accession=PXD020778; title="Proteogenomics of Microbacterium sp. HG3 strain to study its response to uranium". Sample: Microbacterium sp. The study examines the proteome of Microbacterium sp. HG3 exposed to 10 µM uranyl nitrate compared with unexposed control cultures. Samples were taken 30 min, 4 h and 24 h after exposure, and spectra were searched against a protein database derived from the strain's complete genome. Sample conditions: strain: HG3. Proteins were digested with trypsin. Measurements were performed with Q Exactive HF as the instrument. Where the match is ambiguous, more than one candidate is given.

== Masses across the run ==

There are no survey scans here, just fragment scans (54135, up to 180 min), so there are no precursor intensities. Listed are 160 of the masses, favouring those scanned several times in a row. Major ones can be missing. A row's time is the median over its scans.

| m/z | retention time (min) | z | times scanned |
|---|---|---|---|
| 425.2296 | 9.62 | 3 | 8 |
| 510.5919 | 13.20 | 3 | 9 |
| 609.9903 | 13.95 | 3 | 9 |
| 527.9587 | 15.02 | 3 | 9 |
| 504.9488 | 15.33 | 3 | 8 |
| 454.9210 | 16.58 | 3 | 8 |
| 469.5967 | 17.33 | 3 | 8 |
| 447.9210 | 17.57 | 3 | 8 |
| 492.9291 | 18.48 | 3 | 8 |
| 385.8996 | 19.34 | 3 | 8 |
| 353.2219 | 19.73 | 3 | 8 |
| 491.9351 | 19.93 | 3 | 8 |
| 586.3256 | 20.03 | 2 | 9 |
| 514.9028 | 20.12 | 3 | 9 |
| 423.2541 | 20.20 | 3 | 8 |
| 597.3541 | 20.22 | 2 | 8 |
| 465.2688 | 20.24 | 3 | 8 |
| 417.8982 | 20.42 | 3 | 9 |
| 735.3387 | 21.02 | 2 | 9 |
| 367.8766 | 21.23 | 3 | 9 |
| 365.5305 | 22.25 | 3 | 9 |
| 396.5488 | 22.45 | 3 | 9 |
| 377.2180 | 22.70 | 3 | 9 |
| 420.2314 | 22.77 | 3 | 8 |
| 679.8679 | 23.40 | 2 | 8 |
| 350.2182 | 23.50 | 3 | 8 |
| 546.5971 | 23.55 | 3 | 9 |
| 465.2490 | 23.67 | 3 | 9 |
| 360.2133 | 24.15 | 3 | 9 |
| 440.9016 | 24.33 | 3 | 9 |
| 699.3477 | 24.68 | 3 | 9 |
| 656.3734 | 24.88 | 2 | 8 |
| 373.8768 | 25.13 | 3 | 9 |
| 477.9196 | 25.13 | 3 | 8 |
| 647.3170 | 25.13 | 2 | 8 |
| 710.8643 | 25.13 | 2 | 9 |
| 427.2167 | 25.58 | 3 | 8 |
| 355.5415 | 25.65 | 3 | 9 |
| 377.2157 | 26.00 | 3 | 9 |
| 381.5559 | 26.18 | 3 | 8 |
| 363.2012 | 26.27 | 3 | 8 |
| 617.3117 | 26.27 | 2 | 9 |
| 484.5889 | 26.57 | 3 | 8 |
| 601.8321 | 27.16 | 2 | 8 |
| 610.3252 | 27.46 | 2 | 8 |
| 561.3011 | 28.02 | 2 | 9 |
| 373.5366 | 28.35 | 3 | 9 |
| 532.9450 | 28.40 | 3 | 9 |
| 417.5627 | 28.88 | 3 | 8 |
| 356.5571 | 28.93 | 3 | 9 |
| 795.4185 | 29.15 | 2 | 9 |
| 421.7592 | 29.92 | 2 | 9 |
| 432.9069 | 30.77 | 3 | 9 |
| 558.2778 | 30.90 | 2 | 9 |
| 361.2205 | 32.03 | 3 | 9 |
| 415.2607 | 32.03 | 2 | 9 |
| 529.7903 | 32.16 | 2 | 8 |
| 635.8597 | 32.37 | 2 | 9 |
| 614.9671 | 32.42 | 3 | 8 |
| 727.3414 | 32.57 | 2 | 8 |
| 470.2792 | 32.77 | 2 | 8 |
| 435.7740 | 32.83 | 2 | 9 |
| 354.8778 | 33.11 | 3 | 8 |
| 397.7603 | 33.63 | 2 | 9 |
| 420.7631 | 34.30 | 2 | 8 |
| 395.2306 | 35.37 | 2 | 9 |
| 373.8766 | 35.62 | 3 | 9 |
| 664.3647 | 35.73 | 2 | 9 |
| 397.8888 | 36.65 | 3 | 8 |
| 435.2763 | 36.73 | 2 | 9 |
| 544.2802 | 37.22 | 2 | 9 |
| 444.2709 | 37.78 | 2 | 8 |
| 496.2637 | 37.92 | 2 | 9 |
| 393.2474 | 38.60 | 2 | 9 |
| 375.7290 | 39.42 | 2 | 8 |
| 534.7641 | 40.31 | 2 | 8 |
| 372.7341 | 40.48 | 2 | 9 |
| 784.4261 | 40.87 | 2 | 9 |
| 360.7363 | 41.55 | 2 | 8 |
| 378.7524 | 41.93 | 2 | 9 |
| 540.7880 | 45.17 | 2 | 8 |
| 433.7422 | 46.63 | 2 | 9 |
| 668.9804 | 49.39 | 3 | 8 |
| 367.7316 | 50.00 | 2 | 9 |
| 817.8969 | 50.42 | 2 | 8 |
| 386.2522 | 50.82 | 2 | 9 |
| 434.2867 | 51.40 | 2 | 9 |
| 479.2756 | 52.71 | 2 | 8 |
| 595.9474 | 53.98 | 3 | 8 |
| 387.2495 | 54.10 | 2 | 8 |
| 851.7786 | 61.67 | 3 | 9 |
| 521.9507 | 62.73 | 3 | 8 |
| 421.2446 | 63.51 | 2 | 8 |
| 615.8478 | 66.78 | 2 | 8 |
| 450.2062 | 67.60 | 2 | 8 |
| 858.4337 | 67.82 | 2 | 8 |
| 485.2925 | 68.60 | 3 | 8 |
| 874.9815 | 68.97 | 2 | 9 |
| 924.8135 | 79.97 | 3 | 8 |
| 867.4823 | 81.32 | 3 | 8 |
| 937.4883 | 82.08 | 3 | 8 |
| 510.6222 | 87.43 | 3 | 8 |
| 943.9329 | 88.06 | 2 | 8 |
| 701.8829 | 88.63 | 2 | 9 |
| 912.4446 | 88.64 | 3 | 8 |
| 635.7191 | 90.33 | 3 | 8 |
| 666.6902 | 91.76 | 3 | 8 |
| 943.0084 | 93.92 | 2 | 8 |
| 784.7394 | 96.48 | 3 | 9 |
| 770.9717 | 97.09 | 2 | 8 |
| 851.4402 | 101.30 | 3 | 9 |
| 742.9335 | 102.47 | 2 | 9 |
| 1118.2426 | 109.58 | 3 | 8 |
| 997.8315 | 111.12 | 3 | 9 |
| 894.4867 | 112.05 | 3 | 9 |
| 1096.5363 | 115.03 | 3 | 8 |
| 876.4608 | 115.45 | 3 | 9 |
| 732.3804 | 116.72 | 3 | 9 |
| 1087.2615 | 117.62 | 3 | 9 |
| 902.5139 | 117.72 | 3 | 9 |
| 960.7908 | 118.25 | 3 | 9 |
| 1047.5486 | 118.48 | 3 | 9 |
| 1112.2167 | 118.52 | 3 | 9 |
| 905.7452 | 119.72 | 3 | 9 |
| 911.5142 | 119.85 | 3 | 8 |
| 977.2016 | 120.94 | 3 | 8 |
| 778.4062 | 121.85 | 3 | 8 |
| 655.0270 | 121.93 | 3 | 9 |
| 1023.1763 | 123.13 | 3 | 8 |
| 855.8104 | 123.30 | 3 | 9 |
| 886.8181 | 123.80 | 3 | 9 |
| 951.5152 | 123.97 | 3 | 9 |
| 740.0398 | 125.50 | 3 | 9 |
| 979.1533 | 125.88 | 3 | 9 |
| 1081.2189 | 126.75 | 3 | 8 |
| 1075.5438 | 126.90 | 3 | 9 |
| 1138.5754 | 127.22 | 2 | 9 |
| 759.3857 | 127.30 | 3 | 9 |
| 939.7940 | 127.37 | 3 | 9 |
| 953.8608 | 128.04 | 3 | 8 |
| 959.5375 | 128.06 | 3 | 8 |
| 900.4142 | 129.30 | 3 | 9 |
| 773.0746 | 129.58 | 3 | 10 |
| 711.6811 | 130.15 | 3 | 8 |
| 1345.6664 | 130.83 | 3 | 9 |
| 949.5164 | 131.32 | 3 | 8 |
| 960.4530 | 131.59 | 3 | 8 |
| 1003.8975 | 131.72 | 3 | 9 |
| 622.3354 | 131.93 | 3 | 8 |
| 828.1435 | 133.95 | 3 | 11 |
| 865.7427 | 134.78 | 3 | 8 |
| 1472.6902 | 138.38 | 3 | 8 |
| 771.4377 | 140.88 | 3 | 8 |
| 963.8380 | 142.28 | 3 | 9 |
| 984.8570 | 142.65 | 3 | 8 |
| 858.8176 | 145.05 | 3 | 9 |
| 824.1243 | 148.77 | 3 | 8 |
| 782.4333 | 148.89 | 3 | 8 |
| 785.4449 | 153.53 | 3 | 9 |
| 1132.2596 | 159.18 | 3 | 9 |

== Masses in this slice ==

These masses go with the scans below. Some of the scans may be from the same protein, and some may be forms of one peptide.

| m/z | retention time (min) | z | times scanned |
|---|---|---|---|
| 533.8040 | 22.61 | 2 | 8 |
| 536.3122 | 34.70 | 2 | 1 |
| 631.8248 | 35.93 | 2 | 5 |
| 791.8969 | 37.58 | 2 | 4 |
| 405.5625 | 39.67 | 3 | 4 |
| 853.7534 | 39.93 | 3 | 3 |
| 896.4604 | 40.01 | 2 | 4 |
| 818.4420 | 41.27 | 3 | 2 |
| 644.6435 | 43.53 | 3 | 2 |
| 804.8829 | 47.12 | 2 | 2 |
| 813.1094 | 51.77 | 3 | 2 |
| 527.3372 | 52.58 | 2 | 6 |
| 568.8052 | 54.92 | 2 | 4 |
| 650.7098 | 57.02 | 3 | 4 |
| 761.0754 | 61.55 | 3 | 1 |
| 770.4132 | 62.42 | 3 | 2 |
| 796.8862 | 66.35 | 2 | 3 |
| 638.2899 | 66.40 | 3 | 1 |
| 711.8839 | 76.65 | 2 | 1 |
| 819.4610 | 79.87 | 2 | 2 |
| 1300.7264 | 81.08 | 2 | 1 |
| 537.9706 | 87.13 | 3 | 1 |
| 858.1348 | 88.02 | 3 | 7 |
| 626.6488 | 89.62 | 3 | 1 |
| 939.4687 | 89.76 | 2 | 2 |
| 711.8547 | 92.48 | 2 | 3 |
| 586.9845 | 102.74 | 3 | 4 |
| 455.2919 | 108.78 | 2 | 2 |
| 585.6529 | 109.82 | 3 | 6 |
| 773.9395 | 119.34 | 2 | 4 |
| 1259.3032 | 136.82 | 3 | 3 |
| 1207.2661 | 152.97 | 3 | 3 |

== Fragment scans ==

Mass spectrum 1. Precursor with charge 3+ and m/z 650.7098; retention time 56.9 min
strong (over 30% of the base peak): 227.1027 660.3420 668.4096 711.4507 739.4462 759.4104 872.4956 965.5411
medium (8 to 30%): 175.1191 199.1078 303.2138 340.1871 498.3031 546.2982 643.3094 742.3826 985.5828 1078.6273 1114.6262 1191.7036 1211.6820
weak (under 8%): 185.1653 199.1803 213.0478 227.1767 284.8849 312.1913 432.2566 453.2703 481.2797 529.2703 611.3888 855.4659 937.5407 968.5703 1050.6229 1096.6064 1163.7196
Peptide: RLIDLGAPEIIVNNEKR
Estimated confidence: 99%
Other possibilities: -
Labelled peaks:
y1	175.1191
int(PE-CO)	199.1078
int(LI-CO)	199.1803
int(PE)	227.1027
int(LI)	227.1767
y2	303.2138
int(PEI)	340.1871
y3	432.2566
int(PEII)	453.2703
b4-NH3	481.2797
b4	498.3031
y4-NH3	529.2703
y4	546.2982
b5	611.3888
y5-NH3	643.3094
y5	660.3420
b6	668.4096
a7	711.4507
b7	739.4462
y6-NH3	742.3826
y6	759.4104
y7-NH3	855.4659
y7	872.4956
a9	937.5407
b9	965.5411
y8	985.5828
b10	1078.6273
y9-H2O	1096.6064
y9	1114.6262
a11	1163.7196
b11	1191.7036
y10	1211.6820

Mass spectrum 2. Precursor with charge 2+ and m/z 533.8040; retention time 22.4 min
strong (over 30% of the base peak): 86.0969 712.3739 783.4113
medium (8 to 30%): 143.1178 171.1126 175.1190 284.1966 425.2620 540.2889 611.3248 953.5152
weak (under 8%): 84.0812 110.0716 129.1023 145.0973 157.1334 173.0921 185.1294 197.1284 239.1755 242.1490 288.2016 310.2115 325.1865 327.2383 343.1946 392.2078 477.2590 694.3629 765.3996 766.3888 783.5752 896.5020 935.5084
Peptide: IGLATADHIR
Estimated confidence: 99%
Other possibilities: -
Labelled peaks:
immonium L/I	86.0969
immonium H	110.0716
a2	143.1178
int(AT-CO)	145.0973
int(LA-CO)	157.1334
b2	171.1126
int(AT)	173.0921
y1	175.1190
int(LA)	185.1294
int(GLA)	242.1490
b3	284.1966
y2	288.2016
int(GLAT)	343.1946
y7²⁺	392.2078
y3	425.2620
y9²⁺	477.2590
y4	540.2889
y5	611.3248
y6-H2O	694.3629
y6	712.3739
y7-H2O	765.3996
y7-NH3	766.3888
y7	783.4113
y8	896.5020
y9-H2O	935.5084
y9	953.5152

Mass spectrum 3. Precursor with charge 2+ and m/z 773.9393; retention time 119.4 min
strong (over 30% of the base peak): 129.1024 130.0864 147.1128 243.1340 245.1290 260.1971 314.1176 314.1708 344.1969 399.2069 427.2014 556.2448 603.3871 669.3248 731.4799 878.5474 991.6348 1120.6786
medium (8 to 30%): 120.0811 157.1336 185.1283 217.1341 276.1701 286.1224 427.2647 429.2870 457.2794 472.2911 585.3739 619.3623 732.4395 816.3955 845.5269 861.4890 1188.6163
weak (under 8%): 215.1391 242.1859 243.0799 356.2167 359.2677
Peptide: [Gln->pyro-Glu]-QMALELFKPFVIK
Estimated confidence: 99%
Other possibilities: -
Labelled peaks:
immonium F	120.0811
y1-H2O	129.1024
y1-NH3	130.0864
y1	147.1128
int(AL-CO)	157.1336
int(AL)	185.1283
int(LE-CO)	215.1391
int(PF-CO)	217.1341
y2-H2O	242.1859
b2	243.0799
int(LE)	243.1340
int(PF)	245.1290
y2	260.1971
int(FK)	276.1701
a3	286.1224
b3	314.1176
int(ALE)	314.1708
int(PFV)	344.1969
int(LEL)	356.2167
y3	359.2677
a4	399.2069
b4	427.2014
int(PFVI)	457.2794
int(KPFV)	472.2911
b5	556.2448
y5	603.3871
b6	669.3248
y6	731.4799
b7	816.3955
y7	878.5474
y8	991.6348
y9	1120.6786
b10	1188.6163

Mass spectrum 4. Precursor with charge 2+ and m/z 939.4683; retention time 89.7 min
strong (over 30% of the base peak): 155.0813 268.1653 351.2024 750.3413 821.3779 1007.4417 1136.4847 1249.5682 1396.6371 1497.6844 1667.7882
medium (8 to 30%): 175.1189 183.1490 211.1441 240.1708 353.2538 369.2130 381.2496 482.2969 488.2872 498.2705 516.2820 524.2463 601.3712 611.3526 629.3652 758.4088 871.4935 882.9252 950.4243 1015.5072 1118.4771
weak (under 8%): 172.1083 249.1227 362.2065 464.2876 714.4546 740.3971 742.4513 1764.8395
Peptide: IPGLTFLEGEAPEGYER
Estimated confidence: 99%
Other possibilities: -
Labelled peaks:
int(PG)	155.0813
y1	175.1189
a2	183.1490
b2	211.1441
a3	240.1708
int(TF)	249.1227
b3	268.1653
a4	353.2538
int(LTF)	362.2065
int(PGLT)	369.2130
b4	381.2496
b5-H2O	464.2876
b5	482.2969
int(PGLTF)	516.2820
y4	524.2463
a6	601.3712
b6-H2O	611.3526
b6	629.3652
a7	714.4546
b7	742.4513
y6	750.3413
y7	821.3779
b8	871.4935
y16²⁺	882.9252
y8	950.4243
y9	1007.4417
y10-H2O	1118.4771
y10	1136.4847
y11	1249.5682
y12	1396.6371
y13	1497.6844
y15	1667.7882
y16	1764.8395

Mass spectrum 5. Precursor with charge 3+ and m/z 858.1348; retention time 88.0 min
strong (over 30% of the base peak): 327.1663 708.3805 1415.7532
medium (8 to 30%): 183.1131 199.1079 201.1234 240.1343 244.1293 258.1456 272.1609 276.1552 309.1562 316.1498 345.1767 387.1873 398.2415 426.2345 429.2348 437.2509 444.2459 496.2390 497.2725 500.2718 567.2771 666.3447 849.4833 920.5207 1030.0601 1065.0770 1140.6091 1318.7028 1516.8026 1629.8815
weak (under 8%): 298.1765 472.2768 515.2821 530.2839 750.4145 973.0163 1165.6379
Peptide: SGVTVALSDILTPPNKAEIVAGYEK
Estimated confidence: 99%
Other possibilities: -
Labelled peaks:
int(VT-H2O)	183.1131
int(TP)	199.1079
int(VT)	201.1234
b3	244.1293
y2-H2O	258.1456
int(TVA)	272.1609
y2	276.1552
int(PPN)	309.1562
int(LSD)	316.1498
b4-H2O	327.1663
b4	345.1767
int(ALSD)	387.1873
b5-H2O	426.2345
int(LSDI)	429.2348
int(PPNK)	437.2509
b5	444.2459
y4	496.2390
b6-H2O	497.2725
b6	515.2821
y5	567.2771
y6	666.3447
y13²⁺	708.3805
y18²⁺	973.0163
y20²⁺	1065.0770
b23-NH3²⁺	1140.6091
y12	1318.7028
y13	1415.7532
y14	1516.8026
y15	1629.8815

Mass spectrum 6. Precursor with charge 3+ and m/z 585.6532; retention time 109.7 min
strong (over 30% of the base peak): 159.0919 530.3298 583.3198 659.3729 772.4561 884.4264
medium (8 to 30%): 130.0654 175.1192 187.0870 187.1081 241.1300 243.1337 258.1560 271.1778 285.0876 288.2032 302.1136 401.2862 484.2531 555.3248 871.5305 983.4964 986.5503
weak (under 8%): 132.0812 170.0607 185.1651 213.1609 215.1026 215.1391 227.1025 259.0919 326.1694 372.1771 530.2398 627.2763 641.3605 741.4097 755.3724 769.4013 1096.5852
Peptide: TRPEVWDVLEEIIR
Estimated confidence: 99%
Other possibilities: -
Labelled peaks:
immonium W	159.0919
y1	175.1192
int(VL-CO)	185.1651
int(DV-CO)	187.1081
int(VL)	213.1609
int(DV)	215.1026
int(LE-CO)	215.1391
int(PE)	227.1025
b2-NH3	241.1300
int(LE)	243.1337
b2	258.1560
int(EE)	259.0919
y2-NH3	271.1778
y2	288.2032
int(WD)	302.1136
int(PEV)	326.1694
int(LEE)	372.1771
y3	401.2862
b4	484.2531
y4	530.3298
a5	555.3248
b5	583.3198
int(PEVWD)	627.2763
y5-H2O	641.3605
y5	659.3729
a6	741.4097
b6	769.4013
y6	772.4561
y7	871.5305
b7	884.4264
b8	983.4964
y8	986.5503
b9	1096.5852

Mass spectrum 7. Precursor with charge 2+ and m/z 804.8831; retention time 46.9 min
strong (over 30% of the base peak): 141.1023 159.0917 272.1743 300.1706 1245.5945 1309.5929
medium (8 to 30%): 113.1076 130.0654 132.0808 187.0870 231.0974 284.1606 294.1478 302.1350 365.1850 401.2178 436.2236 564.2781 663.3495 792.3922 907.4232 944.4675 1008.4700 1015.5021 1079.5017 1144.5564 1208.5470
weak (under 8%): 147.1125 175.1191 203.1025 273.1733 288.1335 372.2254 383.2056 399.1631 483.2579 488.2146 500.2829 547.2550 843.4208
Peptide: IWTEATDEVQAAM[Oxidation]K
Estimated confidence: 99%
Other possibilities: -
Labelled peaks:
y1	147.1125
immonium W	159.0917
int(TE-CO)	203.1025
int(TE)	231.0974
a2	272.1743
int(WT)	288.1335
y2	294.1478
b2	300.1706
int(TEA)	302.1350
y3	365.1850
y4-CH4SO	372.2254
b3-H2O	383.2056
b3	401.2178
y4	436.2236
int(WTEA)	488.2146
y5-CH4SO	500.2829
y5-NH3	547.2550
y5	564.2781
y6	663.3495
y7	792.3922
y8-CH4SO	843.4208
y8	907.4232
y9-CH4SO	944.4675
y9	1008.4700
y10-CH4SO	1015.5021
y10	1079.5017
y11	1208.5470
y12-CH4SO	1245.5945
y12	1309.5929

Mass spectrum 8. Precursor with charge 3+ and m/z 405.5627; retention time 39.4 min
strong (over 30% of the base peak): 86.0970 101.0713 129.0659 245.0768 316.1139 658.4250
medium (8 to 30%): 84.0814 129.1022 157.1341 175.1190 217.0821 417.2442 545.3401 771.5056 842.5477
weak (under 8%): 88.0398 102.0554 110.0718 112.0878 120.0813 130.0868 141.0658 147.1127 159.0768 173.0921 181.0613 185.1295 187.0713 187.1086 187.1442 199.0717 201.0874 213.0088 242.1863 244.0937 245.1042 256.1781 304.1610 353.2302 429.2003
Peptide: GADEAILKLER
Estimated confidence: 99%
Other possibilities: -
Labelled peaks:
immonium K-NH3	84.0814
immonium L/I	86.0970
immonium D	88.0398
a2	101.0713
immonium E	102.0554
immonium R-NH3	112.0878
b2	129.0659
int(AI-CO)	157.1341
int(AD-CO)	159.0768
int(EA-CO)	173.0921
y1	175.1190
int(AI)	185.1295
int(AD)	187.0713
int(EA)	201.0874
int(DE-CO)	217.0821
int(LK)	242.1863
b3	244.0937
int(DE)	245.0768
y2	304.1610
int(ADE)	316.1139
y3	417.2442
int(DEAI)	429.2003
y4	545.3401
y5	658.4250
y6	771.5056
y7	842.5477

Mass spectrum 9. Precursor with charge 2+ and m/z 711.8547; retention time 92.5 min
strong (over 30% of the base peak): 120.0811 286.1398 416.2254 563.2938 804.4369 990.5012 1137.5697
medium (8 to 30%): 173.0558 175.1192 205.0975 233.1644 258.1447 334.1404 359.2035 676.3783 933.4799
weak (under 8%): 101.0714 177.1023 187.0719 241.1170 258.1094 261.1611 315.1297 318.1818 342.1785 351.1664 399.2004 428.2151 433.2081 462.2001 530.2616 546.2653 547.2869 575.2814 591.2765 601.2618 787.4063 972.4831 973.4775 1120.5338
Peptide: DGLFGEQIFGPSR
Estimated confidence: 99%
Other possibilities: -
Labelled peaks:
immonium Q	101.0714
immonium F	120.0811
b2	173.0558
y1	175.1192
int(FG-CO)	177.1023
int(GE)	187.0719
int(FG)	205.0975
int(LF-CO)	233.1644
int(EQ)	258.1094
a3	258.1447
int(LF)	261.1611
b3	286.1398
int(GEQ)	315.1297
int(GLF)	318.1818
int(FGE)	334.1404
y3-NH3	342.1785
y3	359.2035
y4-NH3	399.2004
y4	416.2254
int(GEQI)	428.2151
b4	433.2081
int(FGEQ)	462.2001
y5-NH3	546.2653
y5	563.2938
b6-H2O	601.2618
y6	676.3783
y7-NH3	787.4063
y7	804.4369
y8	933.4799
y9-H2O	972.4831
y9-NH3	973.4775
y9	990.5012
y10-NH3	1120.5338
y10	1137.5697

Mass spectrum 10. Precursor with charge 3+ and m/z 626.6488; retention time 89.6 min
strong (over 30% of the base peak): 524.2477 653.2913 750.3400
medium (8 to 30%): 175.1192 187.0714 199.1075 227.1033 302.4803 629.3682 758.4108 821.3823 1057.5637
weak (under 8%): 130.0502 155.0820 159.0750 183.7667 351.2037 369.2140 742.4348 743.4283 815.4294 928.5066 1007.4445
The same neutral mass as scan 4, in a different charge state and at about the same time. The peaks in common include that scan's b6, y1, y4, y6, y7 and y9.
Peptide: IPGLTFLEGEAPEGYER
Estimated confidence: 98%
Other possibilities: -
Labelled peaks:
int(PG)	155.0820
int(EG-CO)	159.0750
y1	175.1192
int(EG)	187.0714
int(PE-CO)	199.1075
int(PE)	227.1033
int(PGLT)	369.2140
y4	524.2477
b6	629.3682
y5	653.2913
y6	750.3400
y7	821.3823
y9	1007.4445
b10	1057.5637

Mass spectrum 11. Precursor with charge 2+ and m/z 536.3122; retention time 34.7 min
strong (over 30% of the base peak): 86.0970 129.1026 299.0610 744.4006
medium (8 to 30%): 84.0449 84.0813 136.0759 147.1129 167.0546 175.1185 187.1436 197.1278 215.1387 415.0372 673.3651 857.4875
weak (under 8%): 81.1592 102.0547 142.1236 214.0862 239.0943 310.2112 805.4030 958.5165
Peptide: LTIAQEQLR
Estimated confidence: 99%
Other possibilities: -
Labelled peaks:
immonium E-H2O	84.0449
immonium L/I	86.0970
immonium E	102.0547
y1	175.1185
a2	187.1436
b2-H2O	197.1278
b2	215.1387
b3-H2O	310.2112
y5	673.3651
y6	744.4006
y7	857.4875
y8	958.5165

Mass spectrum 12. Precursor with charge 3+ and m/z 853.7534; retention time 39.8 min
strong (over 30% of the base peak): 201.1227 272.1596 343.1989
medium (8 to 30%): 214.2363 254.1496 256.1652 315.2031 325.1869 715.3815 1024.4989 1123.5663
Peptide: SIAAIAEGEPC[Carbamidomethyl]VTHVGHDGAGHFVK
Estimated confidence: 90%
Other possibilities: -
Labelled peaks:
b2	201.1227
b3-H2O	254.1496
int(IAA)	256.1652
b3	272.1596
a4	315.2031
b4-H2O	325.1869
b4	343.1989
y7	715.3815
y10	1024.4989
y11	1123.5663

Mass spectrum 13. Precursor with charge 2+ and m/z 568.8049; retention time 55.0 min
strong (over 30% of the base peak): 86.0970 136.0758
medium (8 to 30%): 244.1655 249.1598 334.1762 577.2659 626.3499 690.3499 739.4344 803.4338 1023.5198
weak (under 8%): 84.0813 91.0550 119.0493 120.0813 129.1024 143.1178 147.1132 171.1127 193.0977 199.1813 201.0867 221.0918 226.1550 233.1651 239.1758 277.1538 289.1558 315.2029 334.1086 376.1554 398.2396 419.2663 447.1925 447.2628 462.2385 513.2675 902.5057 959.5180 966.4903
Peptide: LGYLLDM[Oxidation]APK
Estimated confidence: 99%
Other possibilities: -
Labelled peaks:
immonium K-NH3	84.0813
immonium L/I	86.0970
y1-H2O	129.1024
immonium Y	136.0758
a2	143.1178
y1	147.1132
b2	171.1127
int(GY-CO)	193.0977
int(GY)	221.0918
y2-H2O	226.1550
y2	244.1655
int(YL-CO)	249.1598
int(YL)	277.1538
y3	315.2029
int(DM[Oxidation]A)	334.1086
b3	334.1762
int(LDM[Oxidation])	376.1554
y4-CH4SO	398.2396
a4	419.2663
int(LDM[Oxidation]A)	447.1925
b4	447.2628
y4	462.2385
y5-CH4SO	513.2675
y5	577.2659
y6-CH4SO	626.3499
y6	690.3499
y7-CH4SO	739.4344
y7	803.4338
y9-CH4SO	959.5180
y8	966.4903
y9	1023.5198

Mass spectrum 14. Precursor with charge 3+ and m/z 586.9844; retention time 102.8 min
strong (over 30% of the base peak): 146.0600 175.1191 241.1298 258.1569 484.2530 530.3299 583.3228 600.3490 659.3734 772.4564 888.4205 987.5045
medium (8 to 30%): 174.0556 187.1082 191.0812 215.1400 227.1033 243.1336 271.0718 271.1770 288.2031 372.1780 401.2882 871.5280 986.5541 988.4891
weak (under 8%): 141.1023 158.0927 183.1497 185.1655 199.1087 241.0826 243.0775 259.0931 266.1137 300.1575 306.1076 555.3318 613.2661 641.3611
Compared with scan 6, this peptide measures about 3.99 Da heavier. The peaks in common include scan 6's y1, y2, y3, y4, y5, y6, y7 and y8. Shifted by that mass: scan 6's b7 to 888.4205.
Peptide: TRPEVW[Trp->Kynurenin]DVLEEIIR
Estimated confidence: 90%
Other possibilities: -
Labelled peaks:
y1-NH3	158.0927
y1	175.1191
int(PE-CO)	199.1087
int(LE-CO)	215.1400
int(PE)	227.1033
int(EE-H2O)	241.0826
b2-NH3	241.1298
int(LE)	243.1336
b2	258.1569
int(EE)	259.0931
y2-NH3	271.1770
y2	288.2031
int(W[Trp->Kynurenin]D)	306.1076
int(LEE)	372.1780
y3	401.2882
b4	484.2530
y4	530.3299
b5	583.3228
y5-H2O	641.3611
y5	659.3734
y6	772.4564
y7	871.5280
b7	888.4205
y8	986.5541

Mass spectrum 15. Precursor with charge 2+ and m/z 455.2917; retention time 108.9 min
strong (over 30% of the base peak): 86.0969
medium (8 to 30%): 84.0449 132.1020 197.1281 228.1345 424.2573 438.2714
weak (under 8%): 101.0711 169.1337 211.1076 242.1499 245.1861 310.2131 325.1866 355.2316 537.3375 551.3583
Peptide: INPVLQLI
Estimated confidence: 99%
Other possibilities: -
Labelled peaks:
immonium Q-NH3	84.0449
immonium L/I	86.0969
immonium Q	101.0711
y1	132.1020
int(PV-CO)	169.1337
int(PV)	197.1281
b2-NH3	211.1076
b2	228.1345
int(LQ)	242.1499
y2	245.1861
int(PVL)	310.2131
b3	325.1866
y3-H2O	355.2316
b4	424.2573
int(PVLQ)	438.2714
b5	537.3375
int(PVLQL)	551.3583

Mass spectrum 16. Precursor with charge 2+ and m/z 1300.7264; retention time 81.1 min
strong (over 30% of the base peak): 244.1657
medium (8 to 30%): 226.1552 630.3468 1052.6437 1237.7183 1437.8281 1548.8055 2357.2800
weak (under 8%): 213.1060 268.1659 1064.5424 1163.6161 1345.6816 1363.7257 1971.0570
Peptide: ATLLVEDGQHVTVGQPILVGTLDPK
Estimated confidence: 90%
Other possibilities: -
Labelled peaks:
y2-H2O	226.1552
y2	244.1657
b3-H2O	268.1659
y6	630.3468
y10	1052.6437
b10	1064.5424
b11	1163.6161
y12	1237.7183
b13	1363.7257
y14	1437.8281
b15	1548.8055
b23	2357.2800

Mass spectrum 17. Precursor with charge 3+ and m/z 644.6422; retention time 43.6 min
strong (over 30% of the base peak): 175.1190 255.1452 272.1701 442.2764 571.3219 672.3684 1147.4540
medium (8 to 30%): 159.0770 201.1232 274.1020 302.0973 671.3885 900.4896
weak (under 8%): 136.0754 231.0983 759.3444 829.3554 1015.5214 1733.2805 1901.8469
Peptide: TFHTGGSASADDITQ[Deamidated]GLPR
Estimated confidence: 99%
Other possibilities: -
Labelled peaks:
int(TG)	159.0770
y1	175.1190
int(TQ[Deamidated])	231.0983
y2-NH3	255.1452
y2	272.1701
int(SAD)	274.1020
int(ADD)	302.0973
y4	442.2764
y5	571.3219
y6	672.3684
b8	759.3444
y8	900.4896
y9	1015.5214
b12	1147.4540

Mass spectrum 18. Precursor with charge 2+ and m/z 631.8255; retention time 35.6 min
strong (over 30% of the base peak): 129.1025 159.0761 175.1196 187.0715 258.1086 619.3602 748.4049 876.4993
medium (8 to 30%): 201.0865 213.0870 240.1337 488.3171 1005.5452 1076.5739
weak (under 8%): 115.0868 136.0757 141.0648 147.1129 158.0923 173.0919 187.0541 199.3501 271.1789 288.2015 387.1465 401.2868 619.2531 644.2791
Peptide: DAAEKEMSLIR
Estimated confidence: 99%
Other possibilities: -
Labelled peaks:
y1-NH3	158.0923
a2	159.0761
int(AE-CO)	173.0919
y1	175.1196
b2	187.0715
int(AE)	201.0865
b3	258.1086
y2-NH3	271.1789
y2	288.2015
b4	387.1465
y3	401.2868
y4	488.3171
y5	619.3602
b6	644.2791
y6	748.4049
y7	876.4993
y8	1005.5452
y9	1076.5739

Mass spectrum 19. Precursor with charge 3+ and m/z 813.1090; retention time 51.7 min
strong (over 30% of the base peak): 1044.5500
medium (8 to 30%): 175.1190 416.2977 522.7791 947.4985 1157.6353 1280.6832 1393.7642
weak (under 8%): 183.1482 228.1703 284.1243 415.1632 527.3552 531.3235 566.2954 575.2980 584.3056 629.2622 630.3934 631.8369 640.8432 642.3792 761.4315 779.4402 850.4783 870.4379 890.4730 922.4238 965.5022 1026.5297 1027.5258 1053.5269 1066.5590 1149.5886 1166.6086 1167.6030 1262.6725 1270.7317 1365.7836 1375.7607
Peptide: KVTVVDHADTTLLPGEMVDLKR
Estimated confidence: 99%
Other possibilities: -
Labelled peaks:
y1	175.1190
b2	228.1703
int(PGE)	284.1243
int(PGEM)	415.1632
y3	416.2977
y9²⁺	522.7791
b5	527.3552
y4	531.3235
b11-H2O²⁺	575.2980
b11²⁺	584.3056
int(PGEMVD)	629.2622
y5	630.3934
b12-H2O²⁺	631.8369
b12²⁺	640.8432
b6	642.3792
y6	761.4315
b7	779.4402
b8	850.4783
y7	890.4730
y8	947.4985
b9	965.5022
y9-NH3	1027.5258
y9	1044.5500
b10	1066.5590
b11-H2O	1149.5886
y10	1157.6353
b11	1167.6030
b12-H2O	1262.6725
b12	1280.6832
b13-H2O	1375.7607
b13	1393.7642

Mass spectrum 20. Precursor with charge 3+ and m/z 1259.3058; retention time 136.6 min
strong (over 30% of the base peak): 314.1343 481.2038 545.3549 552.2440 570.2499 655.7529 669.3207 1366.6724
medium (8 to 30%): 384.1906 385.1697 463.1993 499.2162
Peptide: AGGPTDAVIDSLVEVFEPGDIIVDGGNAYFPDTIRR
Estimated confidence: 60%
Other possibilities: -
Labelled peaks:
int(PTD)	314.1343
b5	384.1906
int(PTDA)	385.1697
b6-H2O	481.2038
b6	499.2162
y4	545.3549
b7-H2O	552.2440
b7	570.2499
b8	669.3207
y12	1366.6724

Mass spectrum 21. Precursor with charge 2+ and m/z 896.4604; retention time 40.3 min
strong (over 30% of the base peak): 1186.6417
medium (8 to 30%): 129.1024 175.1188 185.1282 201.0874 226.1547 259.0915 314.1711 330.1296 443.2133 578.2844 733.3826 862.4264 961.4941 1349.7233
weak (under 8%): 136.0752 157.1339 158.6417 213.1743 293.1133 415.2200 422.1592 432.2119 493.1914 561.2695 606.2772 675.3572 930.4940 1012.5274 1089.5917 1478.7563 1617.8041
Peptide: LAEEYPKVETAASLDR
Estimated confidence: 99%
Other possibilities: -
Labelled peaks:
immonium Y	136.0752
a2	157.1339
y1	175.1188
b2	185.1282
int(AE)	201.0874
int(PK)	226.1547
int(EE)	259.0915
int(EY)	293.1133
b3	314.1711
int(AEE)	330.1296
a4	415.2200
int(EEY)	422.1592
b4	443.2133
int(AEEY)	493.1914
a5	578.2844
b5	606.2772
y12²⁺	675.3572
y7	733.3826
y8	862.4264
b8	930.4940
y9	961.4941
y10	1089.5917
y11	1186.6417
y13	1478.7563
b15	1617.8041

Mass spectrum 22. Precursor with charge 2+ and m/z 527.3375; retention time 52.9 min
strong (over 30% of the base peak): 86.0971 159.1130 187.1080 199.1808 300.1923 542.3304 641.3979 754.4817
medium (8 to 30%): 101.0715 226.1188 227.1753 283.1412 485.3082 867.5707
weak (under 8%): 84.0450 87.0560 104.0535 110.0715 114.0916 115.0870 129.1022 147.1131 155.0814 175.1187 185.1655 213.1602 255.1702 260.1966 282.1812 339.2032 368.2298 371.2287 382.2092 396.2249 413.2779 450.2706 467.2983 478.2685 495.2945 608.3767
Peptide: SVIIVGPQLK
Estimated confidence: 99%
Other possibilities: -
Labelled peaks:
immonium Q-NH3	84.0450
immonium L/I	86.0971
immonium Q	101.0715
y1-H2O	129.1022
y1	147.1131
int(GP)	155.0814
a2	159.1130
int(VI-CO)	185.1655
b2	187.1080
int(II-CO)	199.1808
int(VI)	213.1602
int(PQ)	226.1188
int(II)	227.1753
y2	260.1966
b3-H2O	282.1812
int(GPQ)	283.1412
b3	300.1923
int(PQL)	339.2032
y3-NH3	371.2287
int(VGPQ)	382.2092
int(GPQL)	396.2249
b4	413.2779
y4-H2O	467.2983
y4	485.3082
y5	542.3304
y6	641.3979
y7	754.4817
y8	867.5707

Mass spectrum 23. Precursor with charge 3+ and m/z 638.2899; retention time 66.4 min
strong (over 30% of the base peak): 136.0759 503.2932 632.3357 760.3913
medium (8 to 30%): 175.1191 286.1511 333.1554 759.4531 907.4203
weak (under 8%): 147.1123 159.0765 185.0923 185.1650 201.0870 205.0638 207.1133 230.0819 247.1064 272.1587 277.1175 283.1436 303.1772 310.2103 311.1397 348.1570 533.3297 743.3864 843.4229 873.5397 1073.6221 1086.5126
Peptide: FGQYFEAYM[Oxidation]GAESIQR
Estimated confidence: 90%
Other possibilities: -
Labelled peaks:
immonium Y	136.0759
y1	175.1191
int(EA)	201.0870
int(M[Oxidation]G)	205.0638
int(FE)	277.1175
int(YF-CO)	283.1436
y2-NH3	286.1511
y2	303.1772
int(YF)	311.1397
b3	333.1554
int(FEA)	348.1570
y4	503.2932
y5	632.3357
y7	760.3913

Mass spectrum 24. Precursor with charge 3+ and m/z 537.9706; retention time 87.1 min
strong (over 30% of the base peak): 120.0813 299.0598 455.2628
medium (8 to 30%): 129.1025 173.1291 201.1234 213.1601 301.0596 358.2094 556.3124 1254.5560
Relative to scan 5, this peptide measures about 960.49 Da lighter. Moved by the same mass: scan 5's y12 to 358.2094 (y3 here), y13 to 455.2628 (y4 here), y14 to 556.3124 (y5 here).
Peptide: SGVTVALSDILTPPNK
Estimated confidence: 60%
Other possibilities: -
Labelled peaks:
y1-H2O	129.1025
int(VT-CO)	173.1291
int(VT)	201.1234
y3	358.2094
y4	455.2628
y5	556.3124

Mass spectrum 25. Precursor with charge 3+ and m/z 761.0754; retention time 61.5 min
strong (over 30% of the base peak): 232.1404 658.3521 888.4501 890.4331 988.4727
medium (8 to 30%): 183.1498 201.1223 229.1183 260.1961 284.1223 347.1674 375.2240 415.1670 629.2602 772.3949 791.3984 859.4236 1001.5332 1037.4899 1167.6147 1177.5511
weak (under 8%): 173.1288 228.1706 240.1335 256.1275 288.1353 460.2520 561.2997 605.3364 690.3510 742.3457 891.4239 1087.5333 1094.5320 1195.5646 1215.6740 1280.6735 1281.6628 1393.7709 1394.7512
Relative to scan 19, the neutral mass is about 156.10 Da lighter. Shared peaks include scan 19's b2, b12 and b13. Moved by the same mass: scan 19's y3 to 260.1961 (y2 here), y4 to 375.2240 (y3 here), y6 to 605.3364 (y5 here), y8 to 791.3984 (y7 here), y9 to 888.4501 (y8 here).
Peptide: KVTVVDHADTTLLPGEMVDLK
Estimated confidence: 90%
Other possibilities: -
Labelled peaks:
b2	228.1706
y2	260.1961
int(PGE)	284.1223
y3	375.2240
int(PGEM)	415.1670
y5	605.3364
int(PGEMVD)	629.2602
y7	791.3984
y8	888.4501
y9	1001.5332
y11	1215.6740
b12	1280.6735
b13	1393.7709
Another precursor seems to contribute: KFAEDVAEFGTVESNPTIDGR (3+), giving y2 232.1404, y3 347.1674, y4 460.2520, y5 561.2997, y6 658.3521, b6 690.3510, y7 772.3949, y8 859.4236, y9 988.4727, b9 1037.4899, y10 1087.5333, b11 1195.5646

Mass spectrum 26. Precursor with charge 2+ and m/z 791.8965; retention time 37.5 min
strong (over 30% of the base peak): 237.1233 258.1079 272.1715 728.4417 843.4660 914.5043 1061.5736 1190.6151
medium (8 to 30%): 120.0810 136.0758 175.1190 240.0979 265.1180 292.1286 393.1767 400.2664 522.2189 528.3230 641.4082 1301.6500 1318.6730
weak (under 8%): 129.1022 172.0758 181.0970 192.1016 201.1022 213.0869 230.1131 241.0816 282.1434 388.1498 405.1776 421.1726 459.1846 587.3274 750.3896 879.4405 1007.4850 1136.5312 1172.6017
Peptide: TYQEFADSLQKPR
Estimated confidence: 99%
Other possibilities: -
Labelled peaks:
immonium F	120.0810
immonium Y	136.0758
y1	175.1190
int(QE-CO)	230.1131
a2	237.1233
int(QE-H2O)	240.0979
int(QE)	258.1079
b2	265.1180
y2	272.1715
int(YQ)	292.1286
b3	393.1767
y3	400.2664
int(QEF)	405.1776
int(YQE)	421.1726
b4	522.2189
y4	528.3230
y5	641.4082
y6	728.4417
y7	843.4660
y8	914.5043
y9	1061.5736
y10-H2O	1172.6017
y10	1190.6151
y11-NH3	1301.6500
y11	1318.6730

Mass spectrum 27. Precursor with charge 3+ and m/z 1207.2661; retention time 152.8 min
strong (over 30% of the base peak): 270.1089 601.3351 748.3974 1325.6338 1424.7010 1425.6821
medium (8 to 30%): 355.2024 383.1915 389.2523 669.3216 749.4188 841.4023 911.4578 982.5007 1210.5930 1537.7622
Peptide: AGGPTDAVIDSLVEVFEPGDIIVDGGNAYFPDTIR
Estimated confidence: 90%
Other possibilities: -
Labelled peaks:
int(PGD)	270.1089
int(PGDI)	383.1915
y3	389.2523
y5	601.3351
b8	669.3216
y6	748.3974
y7	911.4578
y8	982.5007
y11	1210.5930
b14	1325.6338
b15	1424.7010
y14	1537.7622

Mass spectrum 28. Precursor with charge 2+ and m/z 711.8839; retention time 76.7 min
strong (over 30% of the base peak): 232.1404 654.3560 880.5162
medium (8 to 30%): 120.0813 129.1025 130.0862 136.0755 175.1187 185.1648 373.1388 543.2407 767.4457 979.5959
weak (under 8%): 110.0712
Peptide: ADADAVLLPPLDGR
Estimated confidence: 99%
Other possibilities: -
Labelled peaks:
y1	175.1187
y2	232.1404
b4	373.1388
b6	543.2407
y6	654.3560
y7	767.4457
y8	880.5162
y9	979.5959

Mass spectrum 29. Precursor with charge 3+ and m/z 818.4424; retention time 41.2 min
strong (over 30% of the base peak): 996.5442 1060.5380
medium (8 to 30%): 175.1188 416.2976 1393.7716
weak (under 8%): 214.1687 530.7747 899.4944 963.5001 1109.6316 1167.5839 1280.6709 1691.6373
Relative to scan 19, the neutral mass is about 16.00 Da heavier. Shared peaks include scan 19's b11, b12, b13, y1 and y3. Moved by the same mass, divided by the ion's charge: that scan's y8 to 963.5001, y9 to 1060.5380, y9²⁺ to 530.7747.
Peptide: KVTVVDHADTTLLPGEM[Oxidation]VDLKR
Estimated confidence: 90%
Other possibilities: -
Labelled peaks:
y1	175.1188
y3	416.2976
y9²⁺	530.7747
y8-CH4SO	899.4944
y8	963.5001
y9-CH4SO	996.5442
y9	1060.5380
y10-CH4SO	1109.6316
b11	1167.5839
b12	1280.6709
b13	1393.7716

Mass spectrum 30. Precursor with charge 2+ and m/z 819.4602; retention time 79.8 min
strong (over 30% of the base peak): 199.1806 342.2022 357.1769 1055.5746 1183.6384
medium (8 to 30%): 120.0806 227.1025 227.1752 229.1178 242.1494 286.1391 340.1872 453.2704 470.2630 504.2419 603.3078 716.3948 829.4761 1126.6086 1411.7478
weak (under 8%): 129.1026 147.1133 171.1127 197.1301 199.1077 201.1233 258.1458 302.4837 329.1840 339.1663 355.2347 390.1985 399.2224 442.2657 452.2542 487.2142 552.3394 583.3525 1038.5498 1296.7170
Peptide: LIDLGAPEIIVNNEK
Estimated confidence: 99%
Other possibilities: -
Labelled peaks:
y1-H2O	129.1026
y1	147.1133
int(LG)	171.1127
int(PE-CO)	199.1077
a2	199.1806
int(ID-CO)	201.1233
int(PE)	227.1025
b2	227.1752
int(ID)	229.1178
int(LGA)	242.1494
y2-H2O	258.1458
int(DLG)	286.1391
int(PEI)	340.1872
b3	342.2022
int(DLGA)	357.1769
y3	390.1985
int(IDLG)	399.2224
int(PEII)	453.2704
y4-NH3	487.2142
y4	504.2419
int(PEIIV)	552.3394
b6	583.3525
y5	603.3078
y6	716.3948
y7	829.4761
y9-NH3	1038.5498
y9	1055.5746
y10	1126.6086
y11	1183.6384
y12	1296.7170
y13	1411.7478

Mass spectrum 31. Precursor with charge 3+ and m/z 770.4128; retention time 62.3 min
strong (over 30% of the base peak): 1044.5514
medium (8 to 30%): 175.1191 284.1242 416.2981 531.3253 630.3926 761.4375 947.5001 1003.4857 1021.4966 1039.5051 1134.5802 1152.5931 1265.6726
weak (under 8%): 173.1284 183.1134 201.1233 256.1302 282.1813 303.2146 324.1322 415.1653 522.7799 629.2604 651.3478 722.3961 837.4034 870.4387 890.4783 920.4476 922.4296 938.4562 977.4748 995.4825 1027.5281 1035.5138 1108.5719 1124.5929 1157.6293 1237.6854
Against scan 19, the neutral mass is about 128.09 Da lighter. The peaks in common include scan 19's y4, y5, y6, y7, y8, y9, y9²⁺ and y10. Moved by the same mass: that scan's b7 to 651.3478 (b6 here), b9 to 837.4034 (b8 here), b10 to 938.4562 (b9 here), b11 to 1039.5051 (b10 here), b12 to 1152.5931 (b11 here).
Peptide: VTVVDHADTTLLPGEMVDLKR
Estimated confidence: 99%
Other possibilities: -
Labelled peaks:
a2	173.1284
y1	175.1191
b2-H2O	183.1134
b2	201.1233
b3-H2O	282.1813
int(PGE)	284.1242
y2	303.2146
int(DHA)	324.1322
int(PGEM)	415.1653
y3	416.2981
y9²⁺	522.7799
y4	531.3253
int(PGEMVD)	629.2604
y5	630.3926
b6	651.3478
y6	761.4375
b8	837.4034
y7	890.4783
b9-H2O	920.4476
b9	938.4562
y8	947.5001
b10-H2O	1021.4966
y9-NH3	1027.5281
b10	1039.5051
y9	1044.5514
a11	1124.5929
b11-H2O	1134.5802
b11	1152.5931
y10	1157.6293
a12	1237.6854
b12	1265.6726

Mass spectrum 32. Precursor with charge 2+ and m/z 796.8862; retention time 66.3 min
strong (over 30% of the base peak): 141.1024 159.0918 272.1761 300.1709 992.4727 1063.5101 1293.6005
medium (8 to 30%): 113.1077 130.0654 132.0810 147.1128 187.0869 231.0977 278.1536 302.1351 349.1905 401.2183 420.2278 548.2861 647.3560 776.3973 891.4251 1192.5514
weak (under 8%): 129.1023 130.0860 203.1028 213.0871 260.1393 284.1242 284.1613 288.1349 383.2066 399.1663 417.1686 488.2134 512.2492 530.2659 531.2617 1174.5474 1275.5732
Compared with scan 7, this peptide measures about 15.99 Da lighter. Recurring here: that scan's b2, b3 and y1. Moved by the same mass: that scan's y2 to 278.1536, y3 to 349.1905, y4 to 420.2278, y5 to 548.2861, y6 to 647.3560.
Peptide: IWTEATDEVQAAMK
Estimated confidence: 99%
Other possibilities: -
Labelled peaks:
y1-H2O	129.1023
y1-NH3	130.0860
y1	147.1128
immonium W	159.0918
int(TE-CO)	203.1028
int(TE-H2O)	213.0871
int(TE)	231.0977
int(WT-CO)	260.1393
a2	272.1761
y2	278.1536
int(TEA-H2O)	284.1242
int(WT)	288.1349
b2	300.1709
int(TEA)	302.1351
y3	349.1905
b3-H2O	383.2066
b3	401.2183
y4	420.2278
int(WTEA)	488.2134
b4-H2O	512.2492
b4	530.2659
y5-NH3	531.2617
y5	548.2861
y6	647.3560
y7	776.3973
y8	891.4251
y9	992.4727
y10	1063.5101
y11-H2O	1174.5474
y11	1192.5514
y12	1293.6005

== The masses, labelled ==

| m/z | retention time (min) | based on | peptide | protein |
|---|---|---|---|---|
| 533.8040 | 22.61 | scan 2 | IGLATADHIR | rpoC |
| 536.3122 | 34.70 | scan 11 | LTIAQEQLR | - |
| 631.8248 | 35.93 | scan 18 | DAAEKEMSLIR | rpoC |
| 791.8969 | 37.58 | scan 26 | TYQEFADSLQKPR | gndA |
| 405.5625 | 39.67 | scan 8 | GADEAILKLER | rpoC |
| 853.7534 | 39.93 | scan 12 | SIAAIAEGEPC[Carbamidomethyl]VTHVGHDGAGHFVK | gndA |
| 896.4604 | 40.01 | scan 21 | LAEEYPKVETAASLDR | rpoC |
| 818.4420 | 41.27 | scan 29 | KVTVVDHADTTLLPGEM[Oxidation]VDLKR | rpoC |
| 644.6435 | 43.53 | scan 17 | TFHTGGSASADDITQ[Deamidated]GLPR | rpoC |
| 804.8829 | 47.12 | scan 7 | IWTEATDEVQAAM[Oxidation]K | rpoC |
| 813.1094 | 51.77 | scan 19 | KVTVVDHADTTLLPGEMVDLKR | rpoC |
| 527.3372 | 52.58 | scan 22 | SVIIVGPQLK | rpoC |
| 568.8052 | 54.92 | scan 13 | LGYLLDM[Oxidation]APK | rpoC |
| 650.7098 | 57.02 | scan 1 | RLIDLGAPEIIVNNEKR | rpoC |
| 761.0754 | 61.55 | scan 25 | KVTVVDHADTTLLPGEMVDLK | rpoC |
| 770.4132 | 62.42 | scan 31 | VTVVDHADTTLLPGEMVDLKR | rpoC |
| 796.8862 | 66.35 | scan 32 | IWTEATDEVQAAMK | rpoC |
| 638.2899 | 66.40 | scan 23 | FGQYFEAYM[Oxidation]GAESIQR | rpoC |
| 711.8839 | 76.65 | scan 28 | ADADAVLLPPLDGR | - |
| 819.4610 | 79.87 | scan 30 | LIDLGAPEIIVNNEK | rpoC |
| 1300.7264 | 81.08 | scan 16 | ATLLVEDGQHVTVGQPILVGTLDPK | rpoC |
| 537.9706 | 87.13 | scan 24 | SGVTVALSDILTPPNK (uncertain) | rpoC, if the peptide is right |
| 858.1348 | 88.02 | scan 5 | SGVTVALSDILTPPNKAEIVAGYEK | rpoC |
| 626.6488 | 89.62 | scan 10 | IPGLTFLEGEAPEGYER | rpoC |
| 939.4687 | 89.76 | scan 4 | IPGLTFLEGEAPEGYER | rpoC |
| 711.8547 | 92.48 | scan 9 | DGLFGEQIFGPSR | rpoC |
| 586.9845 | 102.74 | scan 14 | TRPEVW[Trp->Kynurenin]DVLEEIIR | rpoC |
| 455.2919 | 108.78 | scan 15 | INPVLQLI | - |
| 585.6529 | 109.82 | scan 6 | TRPEVWDVLEEIIR | rpoC |
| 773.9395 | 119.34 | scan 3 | [Gln->pyro-Glu]-QMALELFKPFVIK | rpoC |
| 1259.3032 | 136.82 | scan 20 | AGGPTDAVIDSLVEVFEPGDIIVDGGNAYFPDTIRR (uncertain) | gndA, if the peptide is right |
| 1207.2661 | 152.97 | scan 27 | AGGPTDAVIDSLVEVFEPGDIIVDGGNAYFPDTIR | gndA |

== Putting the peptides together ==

- Scans 1, 2, 3, 4, 5, 6, 7, 8, 9, 10, 13, 14, 16, 17, 18, 19, 21, 22, 23, 25, 29, 30, 31 and 32: 20 peptides of DNA-directed RNA polymerase subunit beta' (rpoC, A0AAJ5VCT3, Microbacterium maritypicum). These scans cover residues 12-21, 44-56, 114-123, 199-209, 211-221, 248-263, 356-372, 428-437, 446-458, 479-492, 627-643, 683-698, 710-734, 760-773, 997-1015, 1068-1092 and 1137-1158 of its 1291 residues. Scan 24 may belong here too.
- Scans 12, 26 and 27: 3 peptides of 6-phosphogluconate dehydrogenase, decarboxylating (gndA, A0AAJ5VDA5, Microbacterium maritypicum). These scans cover residues 59-71, 79-113 and 161-185 of its 482 residues. Scan 20 may belong here too.